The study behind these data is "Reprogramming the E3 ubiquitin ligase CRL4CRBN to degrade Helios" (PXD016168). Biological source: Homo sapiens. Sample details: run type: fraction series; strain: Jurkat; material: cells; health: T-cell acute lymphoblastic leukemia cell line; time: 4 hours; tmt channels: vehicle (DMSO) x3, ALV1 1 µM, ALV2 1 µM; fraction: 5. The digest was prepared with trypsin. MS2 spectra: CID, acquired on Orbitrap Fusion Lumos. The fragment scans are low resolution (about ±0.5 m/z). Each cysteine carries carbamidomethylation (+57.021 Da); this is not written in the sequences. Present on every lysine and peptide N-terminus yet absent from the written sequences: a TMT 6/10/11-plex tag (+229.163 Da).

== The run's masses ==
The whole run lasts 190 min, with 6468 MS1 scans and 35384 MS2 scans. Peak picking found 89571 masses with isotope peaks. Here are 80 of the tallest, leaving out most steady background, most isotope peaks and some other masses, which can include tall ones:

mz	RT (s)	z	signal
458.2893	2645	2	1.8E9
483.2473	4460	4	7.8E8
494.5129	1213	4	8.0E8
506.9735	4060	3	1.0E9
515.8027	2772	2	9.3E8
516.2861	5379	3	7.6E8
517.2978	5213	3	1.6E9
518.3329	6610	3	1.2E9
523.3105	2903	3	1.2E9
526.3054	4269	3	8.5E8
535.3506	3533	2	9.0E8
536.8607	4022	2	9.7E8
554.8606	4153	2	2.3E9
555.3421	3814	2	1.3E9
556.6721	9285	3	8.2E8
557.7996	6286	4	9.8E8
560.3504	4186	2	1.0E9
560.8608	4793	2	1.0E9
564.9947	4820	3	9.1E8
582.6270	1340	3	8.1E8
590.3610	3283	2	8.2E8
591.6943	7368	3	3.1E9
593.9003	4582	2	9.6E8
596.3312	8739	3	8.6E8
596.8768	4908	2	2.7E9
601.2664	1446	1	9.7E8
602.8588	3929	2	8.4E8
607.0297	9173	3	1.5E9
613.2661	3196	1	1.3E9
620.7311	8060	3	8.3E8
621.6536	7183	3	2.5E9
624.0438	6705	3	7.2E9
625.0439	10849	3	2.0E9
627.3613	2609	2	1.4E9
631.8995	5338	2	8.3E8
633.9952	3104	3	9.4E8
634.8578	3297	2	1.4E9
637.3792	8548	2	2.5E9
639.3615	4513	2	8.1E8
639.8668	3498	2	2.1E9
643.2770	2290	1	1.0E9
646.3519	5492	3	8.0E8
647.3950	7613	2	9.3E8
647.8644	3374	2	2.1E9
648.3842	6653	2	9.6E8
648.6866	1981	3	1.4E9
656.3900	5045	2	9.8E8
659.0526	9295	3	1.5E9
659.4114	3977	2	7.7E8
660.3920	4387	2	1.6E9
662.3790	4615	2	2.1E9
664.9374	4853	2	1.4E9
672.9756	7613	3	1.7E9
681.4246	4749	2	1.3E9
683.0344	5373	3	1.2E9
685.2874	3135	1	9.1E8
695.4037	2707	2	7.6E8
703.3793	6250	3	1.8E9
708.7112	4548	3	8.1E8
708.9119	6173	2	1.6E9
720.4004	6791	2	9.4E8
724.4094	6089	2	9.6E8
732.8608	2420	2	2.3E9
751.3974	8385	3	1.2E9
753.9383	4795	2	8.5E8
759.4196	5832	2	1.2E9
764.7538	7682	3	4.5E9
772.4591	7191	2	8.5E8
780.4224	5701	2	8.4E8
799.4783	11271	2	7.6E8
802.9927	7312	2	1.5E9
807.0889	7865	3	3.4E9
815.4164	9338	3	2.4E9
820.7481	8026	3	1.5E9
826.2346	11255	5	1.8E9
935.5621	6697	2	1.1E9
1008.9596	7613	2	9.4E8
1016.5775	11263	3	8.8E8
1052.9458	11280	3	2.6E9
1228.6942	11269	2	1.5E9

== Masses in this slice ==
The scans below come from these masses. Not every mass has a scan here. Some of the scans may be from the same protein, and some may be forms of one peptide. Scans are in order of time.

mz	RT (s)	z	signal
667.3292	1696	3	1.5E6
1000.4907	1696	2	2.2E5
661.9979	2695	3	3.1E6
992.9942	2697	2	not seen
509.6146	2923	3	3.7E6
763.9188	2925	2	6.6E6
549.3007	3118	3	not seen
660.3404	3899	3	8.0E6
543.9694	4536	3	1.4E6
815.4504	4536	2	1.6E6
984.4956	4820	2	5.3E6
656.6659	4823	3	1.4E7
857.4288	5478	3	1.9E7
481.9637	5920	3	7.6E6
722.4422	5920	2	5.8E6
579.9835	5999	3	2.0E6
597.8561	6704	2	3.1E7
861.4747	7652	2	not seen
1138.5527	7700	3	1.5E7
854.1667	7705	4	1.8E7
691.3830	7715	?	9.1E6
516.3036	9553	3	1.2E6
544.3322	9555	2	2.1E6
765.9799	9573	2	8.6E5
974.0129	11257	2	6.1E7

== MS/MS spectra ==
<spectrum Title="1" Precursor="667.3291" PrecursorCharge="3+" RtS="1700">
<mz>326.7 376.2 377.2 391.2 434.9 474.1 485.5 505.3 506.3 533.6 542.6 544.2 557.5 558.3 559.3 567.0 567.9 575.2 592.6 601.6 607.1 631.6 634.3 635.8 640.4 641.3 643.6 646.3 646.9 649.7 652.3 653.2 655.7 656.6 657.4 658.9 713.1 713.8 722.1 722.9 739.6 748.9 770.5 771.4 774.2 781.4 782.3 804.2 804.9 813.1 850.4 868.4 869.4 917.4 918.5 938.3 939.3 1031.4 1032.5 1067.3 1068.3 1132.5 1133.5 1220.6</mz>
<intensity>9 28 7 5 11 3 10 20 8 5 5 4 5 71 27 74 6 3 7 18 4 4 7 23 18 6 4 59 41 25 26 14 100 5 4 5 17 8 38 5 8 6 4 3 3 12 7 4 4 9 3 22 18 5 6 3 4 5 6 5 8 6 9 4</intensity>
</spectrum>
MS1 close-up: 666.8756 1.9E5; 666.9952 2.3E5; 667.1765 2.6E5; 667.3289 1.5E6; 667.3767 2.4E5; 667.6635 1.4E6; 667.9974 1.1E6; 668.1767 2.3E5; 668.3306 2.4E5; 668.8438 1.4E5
Assigned peaks: y(1) = 376.2, y(2) = 505.3, y(3) = 652.3, y(3)²⁺ = 326.7, y(4) = 781.4, y(4)²⁺ = 391.2, y(5) = 868.4, y(5)²⁺ = 434.9, y(6)²⁺ = 485.5, y(10)²⁺ = 722.1, b(3) = 558.3, b(5) = 770.5, b(6) = 917.4, b(7) = 1031.4, b(8) = 1132.5, b(8)²⁺ = 567.0, b(12)²⁺ = 813.1, y(3)-H2O = 634.3, y(5)-H2O = 850.4, y(1) iso1 = 377.2, y(2) iso1 = 506.3, b(3) iso1 = 559.3, y(3) iso1 = 653.2, y(4) iso1 = 782.3
Top hit: NTLPDM(ox)NTSEM(ox)EK
Assignment confidence: confident, 99%

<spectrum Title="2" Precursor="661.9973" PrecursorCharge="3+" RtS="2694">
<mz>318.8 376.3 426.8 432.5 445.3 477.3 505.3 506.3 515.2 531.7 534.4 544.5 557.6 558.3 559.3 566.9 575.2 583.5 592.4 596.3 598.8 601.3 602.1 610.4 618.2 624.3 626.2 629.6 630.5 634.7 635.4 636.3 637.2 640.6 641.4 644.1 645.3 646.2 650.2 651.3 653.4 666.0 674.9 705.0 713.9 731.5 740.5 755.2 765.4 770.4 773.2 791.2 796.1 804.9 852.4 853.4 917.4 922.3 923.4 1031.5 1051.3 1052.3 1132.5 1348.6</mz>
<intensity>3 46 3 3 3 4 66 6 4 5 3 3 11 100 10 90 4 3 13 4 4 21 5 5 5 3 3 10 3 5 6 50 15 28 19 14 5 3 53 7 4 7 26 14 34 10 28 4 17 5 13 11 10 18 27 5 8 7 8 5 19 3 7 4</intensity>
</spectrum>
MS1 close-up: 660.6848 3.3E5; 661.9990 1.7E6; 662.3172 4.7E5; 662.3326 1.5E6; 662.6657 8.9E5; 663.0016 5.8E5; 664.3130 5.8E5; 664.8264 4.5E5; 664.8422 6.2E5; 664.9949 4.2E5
Relative to scan 1, the neutral mass is about 16.00 Da lighter. The peaks in common include scan 1's b(3), b(6), b(7), b(8), b(8)²⁺, y(1) and y(2). Moved by the same mass, divided by the ion's charge: that scan's b(12)²⁺ to 804.9, y(3) to 636.3, y(3)²⁺ to 318.8, y(4) to 765.4, y(5) to 852.4.
Assigned peaks: y(1) = 376.3, y(2) = 505.3, y(3) = 636.3, y(3)²⁺ = 318.8, y(4) = 765.4, y(5) = 852.4, y(5)²⁺ = 426.8, y(6)²⁺ = 477.3, y(7)²⁺ = 534.4, y(10)²⁺ = 713.9, b(2) = 445.3, b(3) = 558.3, b(6) = 917.4, b(7) = 1031.5, b(8) = 1132.5, b(8)²⁺ = 566.9, b(9)²⁺ = 610.4, b(10) = 1348.6, b(10)²⁺ = 674.9, b(11)²⁺ = 740.5, b(12)²⁺ = 804.9, y(8)-H2O²⁺ = 598.8, y(10)-H2O²⁺ = 705.0, b(9)-H2O²⁺ = 601.3, b(11)-H2O²⁺ = 731.5, b(12)-H2O²⁺ = 796.1, y(2) iso1 = 506.3, b(3) iso1 = 559.3, y(3) iso1 = 637.2, y(5) iso1 = 853.4
Top hit: NTLPDM(ox)NTSEMEK
Assignment confidence: confident, 99%

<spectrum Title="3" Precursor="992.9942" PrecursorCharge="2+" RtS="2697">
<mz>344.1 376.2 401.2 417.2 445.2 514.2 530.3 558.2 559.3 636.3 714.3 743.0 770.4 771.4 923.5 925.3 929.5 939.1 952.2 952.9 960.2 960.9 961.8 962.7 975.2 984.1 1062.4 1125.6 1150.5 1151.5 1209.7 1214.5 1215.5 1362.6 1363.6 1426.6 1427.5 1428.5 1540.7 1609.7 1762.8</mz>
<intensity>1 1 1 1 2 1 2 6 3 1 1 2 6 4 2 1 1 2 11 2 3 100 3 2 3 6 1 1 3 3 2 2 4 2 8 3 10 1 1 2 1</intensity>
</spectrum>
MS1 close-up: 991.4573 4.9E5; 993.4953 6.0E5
Assigned peaks: y(3) = 636.3, y(10) = 1426.6, b(2) = 445.2, b(3) = 558.2, b(5) = 770.4, a(3) = 530.3, b(3) iso1 = 559.3
Top hit: NTLPDM(ox)NTSEMEK isolated at M+1
Assignment confidence: tentative, 55%
Not ruled out: NTLPDMNTSEM(ox)EK isolated at M+1, doubtful, 5%; other, tentative, 40%

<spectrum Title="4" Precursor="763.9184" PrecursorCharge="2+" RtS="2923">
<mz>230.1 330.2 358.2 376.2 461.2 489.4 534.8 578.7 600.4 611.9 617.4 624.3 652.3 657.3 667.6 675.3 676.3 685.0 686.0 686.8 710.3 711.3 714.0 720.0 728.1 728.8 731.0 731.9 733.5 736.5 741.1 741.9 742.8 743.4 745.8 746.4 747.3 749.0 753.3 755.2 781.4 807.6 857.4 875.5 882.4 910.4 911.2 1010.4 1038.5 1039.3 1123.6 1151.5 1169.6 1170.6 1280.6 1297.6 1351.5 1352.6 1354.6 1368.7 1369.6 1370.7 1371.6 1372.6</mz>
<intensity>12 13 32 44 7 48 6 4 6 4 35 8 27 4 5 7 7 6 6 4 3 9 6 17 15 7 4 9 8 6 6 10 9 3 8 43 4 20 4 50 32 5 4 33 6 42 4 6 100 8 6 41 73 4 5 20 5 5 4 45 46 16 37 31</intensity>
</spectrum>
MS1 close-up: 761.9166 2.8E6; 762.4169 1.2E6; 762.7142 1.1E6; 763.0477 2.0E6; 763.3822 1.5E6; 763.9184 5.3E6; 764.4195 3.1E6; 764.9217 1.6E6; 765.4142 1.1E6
Assigned peaks: y(1) = 376.2, y(2) = 489.4, y(3) = 617.4, y(4) = 746.4, y(5) = 875.5, y(7) = 1169.6, b(1) = 358.2, b(3) = 652.3, b(4) = 781.4, b(5) = 910.4, b(7) = 1151.5, y(3)-NH3 = 600.4, y(5)-H2O = 857.4, a(1) = 330.2, a(2) = 461.2, a(3) = 624.3, a(4) = 753.3, a(5) = 882.4, a(6) = 1010.4, a(7) = 1123.6, y(6) or b(6) = 1038.5, prec-H2O²⁺ = 755.2, y(4) iso1 = 747.3, b(5) iso1 = 911.2, y(7) iso1 = 1170.6
Top hit: QMYEEQIK
Assignment confidence: confident, 99%

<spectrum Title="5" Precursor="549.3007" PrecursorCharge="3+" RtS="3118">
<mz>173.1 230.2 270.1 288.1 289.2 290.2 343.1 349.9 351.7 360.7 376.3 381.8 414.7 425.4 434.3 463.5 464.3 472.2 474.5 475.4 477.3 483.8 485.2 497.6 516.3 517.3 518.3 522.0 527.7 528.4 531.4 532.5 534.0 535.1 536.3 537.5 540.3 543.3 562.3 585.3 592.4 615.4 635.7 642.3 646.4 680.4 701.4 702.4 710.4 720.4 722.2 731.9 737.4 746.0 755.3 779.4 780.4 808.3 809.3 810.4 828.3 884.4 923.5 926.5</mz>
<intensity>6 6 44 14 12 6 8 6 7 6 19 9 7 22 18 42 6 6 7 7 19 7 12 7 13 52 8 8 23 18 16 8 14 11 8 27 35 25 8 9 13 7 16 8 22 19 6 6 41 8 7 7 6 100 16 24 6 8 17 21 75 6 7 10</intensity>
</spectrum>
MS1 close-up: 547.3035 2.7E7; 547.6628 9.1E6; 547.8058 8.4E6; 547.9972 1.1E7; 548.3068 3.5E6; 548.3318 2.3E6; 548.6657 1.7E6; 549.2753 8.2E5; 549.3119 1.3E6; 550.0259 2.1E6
Assigned peaks: y(1) = 376.3, y(2) = 477.3, y(3) = 592.4, y(4) = 720.4, y(4)²⁺ = 360.7, y(5)²⁺ = 434.3, y(6)²⁺ = 483.8, y(7)²⁺ = 540.3, b(4) = 680.4, b(5) = 779.4, b(6) = 926.5, b(6)²⁺ = 463.5, b(7)²⁺ = 527.7, b(8)²⁺ = 585.3, b(9)²⁺ = 635.7, y(5)-H2O²⁺ = 425.4, y(7)-H2O²⁺ = 531.4, prec-H2O³⁺ = 543.3, b(5) iso1 = 780.4
Top hit: YSSIVM(ox)QDTK
Assignment confidence: confident, 99%

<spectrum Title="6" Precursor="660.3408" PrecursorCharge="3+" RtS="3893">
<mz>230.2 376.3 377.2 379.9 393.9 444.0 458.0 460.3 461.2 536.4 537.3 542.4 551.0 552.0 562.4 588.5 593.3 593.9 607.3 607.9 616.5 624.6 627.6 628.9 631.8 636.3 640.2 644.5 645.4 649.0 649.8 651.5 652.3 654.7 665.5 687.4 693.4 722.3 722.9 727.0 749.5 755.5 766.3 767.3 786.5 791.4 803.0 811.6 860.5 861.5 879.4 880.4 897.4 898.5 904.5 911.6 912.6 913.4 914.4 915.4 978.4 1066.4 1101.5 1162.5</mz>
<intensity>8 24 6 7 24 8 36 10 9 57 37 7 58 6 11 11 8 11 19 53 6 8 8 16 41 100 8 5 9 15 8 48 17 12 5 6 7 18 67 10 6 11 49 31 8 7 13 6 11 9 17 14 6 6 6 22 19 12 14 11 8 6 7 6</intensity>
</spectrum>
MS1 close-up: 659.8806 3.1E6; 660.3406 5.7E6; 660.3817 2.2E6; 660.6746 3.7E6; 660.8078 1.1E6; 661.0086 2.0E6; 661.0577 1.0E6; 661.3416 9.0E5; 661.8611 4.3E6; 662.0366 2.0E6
Assigned peaks: y(1) = 376.3, y(2) = 536.4, y(3) = 651.5, y(4) = 766.3, y(5) = 879.4, b(5) = 786.5, b(5)²⁺ = 393.9, b(6) = 914.4, b(6)²⁺ = 458.0, b(7)²⁺ = 551.0, b(8)²⁺ = 607.3, b(10)²⁺ = 722.3, b(6)-NH3 = 897.4, y(1) iso1 = 377.2, y(3) iso1 = 652.3, y(4) iso1 = 767.3
Top hit: REAAEQWLDDCK
Assignment confidence: confident, 99%

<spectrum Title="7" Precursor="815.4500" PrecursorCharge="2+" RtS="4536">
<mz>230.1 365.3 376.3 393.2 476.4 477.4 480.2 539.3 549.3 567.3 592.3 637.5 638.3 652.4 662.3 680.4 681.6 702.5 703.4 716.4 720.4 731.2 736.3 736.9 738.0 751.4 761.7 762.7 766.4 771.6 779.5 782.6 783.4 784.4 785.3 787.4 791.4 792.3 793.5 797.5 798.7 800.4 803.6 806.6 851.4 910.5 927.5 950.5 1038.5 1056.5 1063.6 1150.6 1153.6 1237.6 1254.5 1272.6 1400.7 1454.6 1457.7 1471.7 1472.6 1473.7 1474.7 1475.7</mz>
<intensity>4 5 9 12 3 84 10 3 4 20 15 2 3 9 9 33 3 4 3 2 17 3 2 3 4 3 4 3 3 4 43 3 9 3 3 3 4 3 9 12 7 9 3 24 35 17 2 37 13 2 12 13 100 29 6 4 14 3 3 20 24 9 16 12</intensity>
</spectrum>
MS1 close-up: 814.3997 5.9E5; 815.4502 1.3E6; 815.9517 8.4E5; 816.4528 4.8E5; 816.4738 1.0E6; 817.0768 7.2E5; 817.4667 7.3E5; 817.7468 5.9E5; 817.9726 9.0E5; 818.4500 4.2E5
Relative to scan 5, this peptide measures about 15.99 Da lighter. Recurring here: scan 5's b(4), b(5), y(1), y(2), y(3) and y(4). Moved by the same mass: scan 5's b(6) to 910.5.
Assigned peaks: y(1) = 376.3, y(2) = 477.4, y(3) = 592.3, y(4) = 720.4, y(5) = 851.4, y(6) = 950.5, y(7) = 1063.6, y(8) = 1150.6, y(9) = 1237.6, b(1) = 393.2, b(2) = 480.2, b(3) = 567.3, b(4) = 680.4, b(5) = 779.5, b(6) = 910.5, b(7) = 1038.5, b(8) = 1153.6, b(9) = 1254.5, y(4)-H2O = 702.5, b(3)-H2O = 549.3, b(4)-H2O = 662.3, a(1) = 365.3, a(3) = 539.3, a(4) = 652.4, a(5) = 751.4, prec-H2O²⁺ = 806.6
Top hit: YSSIVMQDTK
Assignment confidence: confident, 99%

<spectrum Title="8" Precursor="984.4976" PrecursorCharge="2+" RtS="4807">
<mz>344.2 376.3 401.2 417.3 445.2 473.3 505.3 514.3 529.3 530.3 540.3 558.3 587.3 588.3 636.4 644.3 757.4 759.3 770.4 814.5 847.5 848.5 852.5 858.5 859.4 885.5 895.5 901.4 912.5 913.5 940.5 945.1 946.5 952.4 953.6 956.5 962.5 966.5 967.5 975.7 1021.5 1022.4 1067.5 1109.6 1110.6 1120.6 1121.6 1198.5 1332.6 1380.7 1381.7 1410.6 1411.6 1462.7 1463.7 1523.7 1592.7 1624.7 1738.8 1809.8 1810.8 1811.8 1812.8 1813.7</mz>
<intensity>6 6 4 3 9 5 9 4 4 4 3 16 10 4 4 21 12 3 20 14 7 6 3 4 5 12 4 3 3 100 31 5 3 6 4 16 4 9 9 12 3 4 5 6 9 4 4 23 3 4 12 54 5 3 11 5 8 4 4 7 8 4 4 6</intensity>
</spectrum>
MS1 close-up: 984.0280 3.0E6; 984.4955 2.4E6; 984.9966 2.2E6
Against scan 2, the neutral mass is about 15.99 Da lighter. Recurring here: scan 2's b(2), b(3), y(1), y(2), y(3) and y(5). Moved by the same mass: scan 2's b(6) to 901.4, b(10) to 1332.6.
Assigned peaks: y(1) = 376.3, y(2) = 505.3, y(3) = 636.4, y(5) = 852.5, y(7) = 1067.5, y(8) = 1198.5, y(10) = 1410.6, y(11) = 1523.7, y(12) = 1624.7, b(1) = 344.2, b(2) = 445.2, b(3) = 558.3, b(5) = 770.4, b(6) = 901.4, b(10) = 1332.6, b(11) = 1463.7, b(12) = 1592.7, b(3)-H2O = 540.3, a(2) = 417.3, a(3) = 530.3, prec-H2O²⁺ = 975.7, y(10) iso1 = 1411.6
Top hit: NTLPDMNTSEMEK
Assignment confidence: confident, 99%

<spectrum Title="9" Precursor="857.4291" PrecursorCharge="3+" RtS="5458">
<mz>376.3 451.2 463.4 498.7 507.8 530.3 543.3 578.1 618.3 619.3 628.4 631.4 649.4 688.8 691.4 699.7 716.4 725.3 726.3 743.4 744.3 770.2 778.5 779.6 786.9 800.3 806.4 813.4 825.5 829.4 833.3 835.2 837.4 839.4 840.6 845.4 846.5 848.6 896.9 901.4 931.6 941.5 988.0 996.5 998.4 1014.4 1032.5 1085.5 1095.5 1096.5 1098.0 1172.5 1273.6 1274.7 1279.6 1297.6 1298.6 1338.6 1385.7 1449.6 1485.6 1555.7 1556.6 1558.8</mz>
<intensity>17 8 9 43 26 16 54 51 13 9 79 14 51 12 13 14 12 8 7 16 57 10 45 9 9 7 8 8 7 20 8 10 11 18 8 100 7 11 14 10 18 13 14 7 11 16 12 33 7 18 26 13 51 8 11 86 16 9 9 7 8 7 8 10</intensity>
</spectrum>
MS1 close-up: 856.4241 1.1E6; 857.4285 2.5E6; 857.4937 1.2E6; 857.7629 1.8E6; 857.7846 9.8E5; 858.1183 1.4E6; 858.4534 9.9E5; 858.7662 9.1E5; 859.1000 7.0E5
Assigned peaks: y(1) = 376.3, y(2) = 463.4, y(4) = 691.4, y(5) = 778.5, y(6) = 941.5, y(7) = 998.4, y(10) = 1297.6, y(10)²⁺ = 649.4, y(11)²⁺ = 699.7, y(13) = 1556.6, y(14)²⁺ = 835.2, b(5) = 800.3, b(6) = 901.4, b(6)²⁺ = 451.2, b(7) = 1014.4, b(7)²⁺ = 507.8, b(9) = 1172.5, b(10) = 1273.6, b(13)²⁺ = 786.9, b(15)²⁺ = 896.9, b(19)²⁺ = 1098.0, y(10)-H2O = 1279.6, b(7)-H2O = 996.5, b(10)-H2O²⁺ = 628.4, b(14)-H2O²⁺ = 806.4, b(16)-H2O²⁺ = 931.6, b(17)-H2O²⁺ = 988.0, y(8)²⁺ or b(8)²⁺ = 543.3, y(12)²⁺ or b(12)²⁺ = 743.4, y(8) or b(8) = 1085.5, y(5) iso1 = 779.6, b(10) iso1 = 1274.7, y(10) iso1 = 1298.6
Top hit: CSPPETLASTPDSGYSIDSK
Assignment confidence: confident, 99%

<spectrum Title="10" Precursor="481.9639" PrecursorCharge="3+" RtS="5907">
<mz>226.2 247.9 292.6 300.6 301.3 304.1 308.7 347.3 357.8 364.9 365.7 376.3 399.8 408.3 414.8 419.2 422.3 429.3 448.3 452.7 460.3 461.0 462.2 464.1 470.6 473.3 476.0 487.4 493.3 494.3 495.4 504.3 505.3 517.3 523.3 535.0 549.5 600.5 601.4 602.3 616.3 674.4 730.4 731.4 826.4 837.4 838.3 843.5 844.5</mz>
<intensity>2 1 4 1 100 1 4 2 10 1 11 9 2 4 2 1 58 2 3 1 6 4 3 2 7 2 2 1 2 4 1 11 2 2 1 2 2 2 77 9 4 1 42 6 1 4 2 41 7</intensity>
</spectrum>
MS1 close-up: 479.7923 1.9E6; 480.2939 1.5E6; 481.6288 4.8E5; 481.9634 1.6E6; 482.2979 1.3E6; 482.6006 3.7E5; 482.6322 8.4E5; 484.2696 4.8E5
Assigned peaks: y(1) = 376.3, y(2) = 504.3, y(3) = 601.4, y(3)²⁺ = 301.3, y(4)²⁺ = 357.8, y(5)²⁺ = 414.8, b(2) = 460.3, b(4) = 616.3, b(4)²⁺ = 308.7, b(5) = 730.4, b(5)²⁺ = 365.7, b(6) = 843.5, b(6)²⁺ = 422.3, b(8)²⁺ = 535.0, prec-H2O³⁺ = 476.0, y(2) iso1 = 505.3, y(3) iso1 = 602.3, b(5) iso1 = 731.4, b(6) iso1 = 844.5
Top hit: MVGVNLPQK
Assignment confidence: confident, 99%

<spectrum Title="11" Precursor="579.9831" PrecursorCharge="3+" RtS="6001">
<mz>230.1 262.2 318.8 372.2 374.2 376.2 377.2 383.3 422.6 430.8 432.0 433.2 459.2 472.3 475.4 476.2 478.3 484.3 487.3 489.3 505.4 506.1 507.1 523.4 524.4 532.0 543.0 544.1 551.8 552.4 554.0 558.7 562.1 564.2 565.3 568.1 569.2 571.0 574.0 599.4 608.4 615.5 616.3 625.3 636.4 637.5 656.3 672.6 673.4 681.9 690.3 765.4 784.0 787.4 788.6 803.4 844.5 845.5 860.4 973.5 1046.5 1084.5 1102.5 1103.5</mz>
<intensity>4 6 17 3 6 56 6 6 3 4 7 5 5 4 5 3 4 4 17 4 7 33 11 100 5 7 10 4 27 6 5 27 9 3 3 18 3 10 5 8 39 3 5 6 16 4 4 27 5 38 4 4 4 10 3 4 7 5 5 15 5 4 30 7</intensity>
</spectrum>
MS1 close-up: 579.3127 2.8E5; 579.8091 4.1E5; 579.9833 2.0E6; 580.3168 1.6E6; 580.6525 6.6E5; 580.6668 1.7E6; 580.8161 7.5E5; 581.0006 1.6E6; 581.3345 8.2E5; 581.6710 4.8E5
Assigned peaks: y(1) = 376.2, y(2) = 523.4, y(2)²⁺ = 262.2, y(3) = 636.4, y(3)²⁺ = 318.8, y(4) = 765.4, b(2) = 472.3, b(5) = 787.4, b(6) = 844.5, b(7) = 973.5, b(7)²⁺ = 487.3, b(8) = 1102.5, b(8)²⁺ = 551.8, b(9)²⁺ = 608.4, b(10)²⁺ = 681.9, y(2)-H2O = 505.4, b(8)-H2O = 1084.5, b(8)-H2O²⁺ = 543.0, b(9)-H2O²⁺ = 599.4, y(1) iso1 = 377.2, y(2) iso1 = 524.4, y(3) iso1 = 637.5, b(5) iso1 = 788.6, b(8) iso1 = 1103.5
Top hit: LESLDGEELM(ox)K
Assignment confidence: confident, 99%

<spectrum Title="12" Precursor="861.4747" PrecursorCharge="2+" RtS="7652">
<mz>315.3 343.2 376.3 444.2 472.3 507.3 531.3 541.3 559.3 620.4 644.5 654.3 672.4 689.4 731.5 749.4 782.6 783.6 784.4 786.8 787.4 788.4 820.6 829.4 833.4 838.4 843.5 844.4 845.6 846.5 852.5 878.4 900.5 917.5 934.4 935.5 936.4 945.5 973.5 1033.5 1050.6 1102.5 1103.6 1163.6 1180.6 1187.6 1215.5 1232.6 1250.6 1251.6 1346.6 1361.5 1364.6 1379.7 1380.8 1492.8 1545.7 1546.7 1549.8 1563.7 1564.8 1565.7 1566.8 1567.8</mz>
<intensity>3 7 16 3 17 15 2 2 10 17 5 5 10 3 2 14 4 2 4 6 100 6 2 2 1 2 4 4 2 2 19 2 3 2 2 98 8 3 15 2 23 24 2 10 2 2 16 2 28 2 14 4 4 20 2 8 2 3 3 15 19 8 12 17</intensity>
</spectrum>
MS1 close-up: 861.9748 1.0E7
Relative to scan 11, the neutral mass is about 15.99 Da lighter. Shared peaks include that scan's b(2), b(5), b(6), b(7), b(8) and y(1). Moved by the same mass: that scan's y(2) to 507.3, y(3) to 620.4, y(4) to 749.4.
Assigned peaks: y(1) = 376.3, y(2) = 507.3, y(3) = 620.4, y(4) = 749.4, y(5) = 878.4, y(6) = 935.5, y(7) = 1050.6, y(8) = 1163.6, y(9) = 1250.6, y(10) = 1379.7, b(1) = 343.2, b(2) = 472.3, b(3) = 559.3, b(4) = 672.4, b(5) = 787.4, b(6) = 844.4, b(7) = 973.5, b(8) = 1102.5, b(9) = 1215.5, b(10) = 1346.6, y(4)-H2O = 731.5, y(6)-H2O = 917.5, y(7)-NH3 = 1033.5, y(9)-H2O = 1232.6, b(3)-H2O = 541.3, b(4)-H2O = 654.3, a(1) = 315.3, a(2) = 444.2, a(3) = 531.3, a(4) = 644.5, a(7) = 945.5, prec-H2O²⁺ = 852.5, b(5) iso1 = 788.4, b(6) iso1 = 845.6, y(6) iso1 = 936.4, b(8) iso1 = 1103.6, y(9) iso1 = 1251.6, y(10) iso1 = 1380.8
Top hit: LESLDGEELMK
Assignment confidence: confident, 99%

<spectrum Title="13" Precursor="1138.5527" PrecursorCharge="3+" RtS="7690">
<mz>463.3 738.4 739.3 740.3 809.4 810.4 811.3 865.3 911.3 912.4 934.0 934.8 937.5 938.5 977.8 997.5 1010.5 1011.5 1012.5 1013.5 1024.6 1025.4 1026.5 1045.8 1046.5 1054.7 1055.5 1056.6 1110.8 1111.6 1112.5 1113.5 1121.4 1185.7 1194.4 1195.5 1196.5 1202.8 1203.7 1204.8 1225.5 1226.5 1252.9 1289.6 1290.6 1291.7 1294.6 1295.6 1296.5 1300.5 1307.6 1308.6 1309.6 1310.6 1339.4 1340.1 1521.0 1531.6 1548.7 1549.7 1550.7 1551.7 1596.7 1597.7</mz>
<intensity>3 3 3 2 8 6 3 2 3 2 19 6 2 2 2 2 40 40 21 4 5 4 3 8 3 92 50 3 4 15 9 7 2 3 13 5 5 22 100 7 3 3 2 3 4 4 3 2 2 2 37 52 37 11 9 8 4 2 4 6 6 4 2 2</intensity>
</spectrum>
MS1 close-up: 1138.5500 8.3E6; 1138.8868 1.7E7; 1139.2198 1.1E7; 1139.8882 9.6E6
Assigned peaks: y(2) = 463.3, y(4) = 738.4, y(5) = 809.4, y(6) = 937.5, y(7) = 1024.6, y(8) = 1111.6, y(20)²⁺ = 1110.8, y(22)²⁺ = 1202.8, b(6) = 911.3, b(7) = 1010.5, b(9) = 1194.4, b(10) = 1307.6, b(13) = 1548.7, b(10)-H2O = 1289.6, b(10)-NH3 = 1290.6, b(6) iso1 = 912.4, y(7) iso1 = 1025.4, y(8) iso1 = 1112.5, b(9) iso1 = 1195.5, b(10)-NH3 iso1 = 1291.7
Top hit: TSTYDNVPSLPGSPGEEASALSSQACDSK
Assignment confidence: fairly confident, 90%

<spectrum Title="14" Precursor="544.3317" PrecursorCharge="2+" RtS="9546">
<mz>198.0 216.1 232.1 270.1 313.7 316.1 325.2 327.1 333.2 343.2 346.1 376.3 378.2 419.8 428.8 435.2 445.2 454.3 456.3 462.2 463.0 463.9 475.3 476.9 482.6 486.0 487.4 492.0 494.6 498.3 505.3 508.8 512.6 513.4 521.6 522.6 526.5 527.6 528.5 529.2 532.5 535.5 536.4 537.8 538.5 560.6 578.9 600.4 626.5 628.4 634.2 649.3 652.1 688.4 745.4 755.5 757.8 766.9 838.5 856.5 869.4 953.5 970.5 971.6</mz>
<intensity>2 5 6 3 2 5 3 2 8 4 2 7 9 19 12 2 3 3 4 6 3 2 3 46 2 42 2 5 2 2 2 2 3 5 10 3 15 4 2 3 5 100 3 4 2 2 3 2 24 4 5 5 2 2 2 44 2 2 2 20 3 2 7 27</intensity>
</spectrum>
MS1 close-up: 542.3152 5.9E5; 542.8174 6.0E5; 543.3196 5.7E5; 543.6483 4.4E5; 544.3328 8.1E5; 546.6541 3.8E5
Assigned peaks: y(2) = 232.1, y(3) = 333.2, y(4) = 462.2, y(7) = 745.4, b(1) = 343.2, b(2) = 456.3, b(3) = 513.4, b(4) = 626.5, b(5) = 755.5, b(6) = 856.5, b(7) = 970.5, y(3)-NH3 = 316.1, y(4)-NH3 = 445.2, b(6)-H2O = 838.5, prec-H2O²⁺ = 535.5
Top hit: LLGLETNV
Assignment confidence: confident, 99%

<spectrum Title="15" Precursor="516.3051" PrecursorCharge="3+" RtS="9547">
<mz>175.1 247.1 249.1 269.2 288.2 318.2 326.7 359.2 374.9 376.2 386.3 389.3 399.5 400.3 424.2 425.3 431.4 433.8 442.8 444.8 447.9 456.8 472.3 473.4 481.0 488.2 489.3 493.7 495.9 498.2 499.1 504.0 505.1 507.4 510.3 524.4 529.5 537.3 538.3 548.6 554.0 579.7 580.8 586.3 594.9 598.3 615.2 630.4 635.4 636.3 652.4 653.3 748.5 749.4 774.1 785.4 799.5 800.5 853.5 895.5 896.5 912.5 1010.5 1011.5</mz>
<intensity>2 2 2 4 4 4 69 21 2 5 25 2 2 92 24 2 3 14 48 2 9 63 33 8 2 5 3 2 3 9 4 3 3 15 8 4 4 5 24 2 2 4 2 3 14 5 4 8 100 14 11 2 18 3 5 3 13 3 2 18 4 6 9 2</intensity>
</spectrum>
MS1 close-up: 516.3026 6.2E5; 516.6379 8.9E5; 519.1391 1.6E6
Assigned peaks: y(1) = 175.1, y(2) = 288.2, y(3) = 359.2, y(4) = 472.3, y(5) = 635.4, y(5)²⁺ = 318.2, y(6) = 748.5, y(7) = 895.5, y(8) = 1010.5, b(2) = 424.2, b(3) = 537.3, b(3)²⁺ = 269.2, b(4) = 652.4, b(4)²⁺ = 326.7, b(5) = 799.5, b(5)²⁺ = 400.3, b(6) = 912.5, b(6)²⁺ = 456.8, b(7)²⁺ = 538.3, b(8)²⁺ = 594.9, b(9)²⁺ = 630.4, b(6)-H2O²⁺ = 447.9, b(2) iso1 = 425.3, y(4) iso1 = 473.4, y(5) iso1 = 636.3, b(4) iso1 = 653.3, y(6) iso1 = 749.4, b(5) iso1 = 800.5, y(7) iso1 = 896.5, y(8) iso1 = 1011.5
Top hit: GHIDFIYLALR
Assignment confidence: confident, 99%

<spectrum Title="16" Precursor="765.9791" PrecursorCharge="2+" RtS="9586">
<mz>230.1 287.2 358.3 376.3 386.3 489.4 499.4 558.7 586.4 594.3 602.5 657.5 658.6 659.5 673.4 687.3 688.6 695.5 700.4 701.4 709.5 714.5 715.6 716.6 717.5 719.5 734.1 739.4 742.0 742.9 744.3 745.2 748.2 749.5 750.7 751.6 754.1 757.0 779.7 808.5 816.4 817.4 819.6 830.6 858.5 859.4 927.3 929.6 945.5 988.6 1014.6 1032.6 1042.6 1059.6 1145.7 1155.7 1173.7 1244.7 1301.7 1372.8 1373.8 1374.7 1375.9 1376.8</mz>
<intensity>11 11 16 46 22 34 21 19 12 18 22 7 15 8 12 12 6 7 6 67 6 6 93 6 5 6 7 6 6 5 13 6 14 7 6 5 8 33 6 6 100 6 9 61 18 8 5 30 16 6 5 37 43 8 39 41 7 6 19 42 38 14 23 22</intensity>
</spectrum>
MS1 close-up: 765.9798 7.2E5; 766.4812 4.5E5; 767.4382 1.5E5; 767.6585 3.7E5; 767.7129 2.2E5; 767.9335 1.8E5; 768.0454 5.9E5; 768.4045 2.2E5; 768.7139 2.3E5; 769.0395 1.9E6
Assigned peaks: y(1) = 376.3, y(2) = 489.4, y(3) = 602.5, y(4) = 715.6, y(5) = 830.6, y(6) = 945.5, y(7) = 1032.6, y(8) = 1145.7, y(9) = 1244.7, b(1) = 287.2, b(2) = 386.3, b(3) = 499.4, b(4) = 586.4, b(5) = 701.4, b(6) = 816.4, b(7) = 929.6, b(8) = 1042.6, b(9) = 1155.7, a(5) = 673.4, a(2) or y(1)-H2O = 358.3, prec-H2O²⁺ = 757.0, y(4) iso1 = 716.6, b(6) iso1 = 817.4
Top hit: GVLSDDLLLK
Assignment confidence: confident, 99%

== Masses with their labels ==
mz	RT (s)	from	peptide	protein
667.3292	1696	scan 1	NTLPDM(ox)NTSEM(ox)EK	TBC1D4
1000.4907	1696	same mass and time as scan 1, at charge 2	NTLPDM(ox)NTSEM(ox)EK	TBC1D4
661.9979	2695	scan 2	NTLPDM(ox)NTSEMEK	TBC1D4
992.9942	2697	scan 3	NTLPDM(ox)NTSEMEK isolated at M+1 (uncertain)	TBC1D4, if the peptide is right
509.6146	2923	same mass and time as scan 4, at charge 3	QMYEEQIK	ARHGAP25
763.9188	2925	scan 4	QMYEEQIK	ARHGAP25
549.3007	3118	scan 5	YSSIVM(ox)QDTK	ARMH3
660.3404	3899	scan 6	REAAEQWLDDCK	FRYL
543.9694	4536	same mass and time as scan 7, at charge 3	YSSIVMQDTK	ARMH3
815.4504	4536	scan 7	YSSIVMQDTK	ARMH3
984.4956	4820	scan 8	NTLPDMNTSEMEK	TBC1D4
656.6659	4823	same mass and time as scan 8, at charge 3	NTLPDMNTSEMEK	TBC1D4
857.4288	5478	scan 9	CSPPETLASTPDSGYSIDSK	FRYL
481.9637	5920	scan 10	MVGVNLPQK	PGK1
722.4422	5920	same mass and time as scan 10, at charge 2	MVGVNLPQK	PGK1
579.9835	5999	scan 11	LESLDGEELM(ox)K	ARMH3
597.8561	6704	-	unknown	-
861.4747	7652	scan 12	LESLDGEELMK	ARMH3
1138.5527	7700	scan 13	TSTYDNVPSLPGSPGEEASALSSQACDSK	ARHGAP25
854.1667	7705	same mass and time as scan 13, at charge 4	TSTYDNVPSLPGSPGEEASALSSQACDSK	ARHGAP25
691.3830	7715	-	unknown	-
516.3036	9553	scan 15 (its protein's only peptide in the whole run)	GHIDFIYLALR	ECSIT (rests on one peptide)
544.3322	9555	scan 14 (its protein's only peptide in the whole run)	LLGLETNV	ARHGEF26 (rests on one peptide)
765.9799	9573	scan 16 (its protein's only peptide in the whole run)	GVLSDDLLLK	SPATA2L (rests on one peptide)
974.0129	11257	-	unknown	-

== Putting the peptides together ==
- Scans 4 and 13: 2 peptides of Rho GTPase-activating protein 25 (ARHGAP25, P42331). These scans cover residues 499-527 and 569-576 of its 645 residues.
- Scans 5, 7, 11 and 12: 2 peptides of Armadillo-like helical domain-containing protein 3 (ARMH3, Q5T2E6). These scans cover residues 63-73 and 374-383 of its 689 residues.
- Scans 6 and 9: 2 peptides of Protein furry homolog-like (FRYL, O94915). These scans cover residues 888-907 and 2793-2804 of its 3013 residues.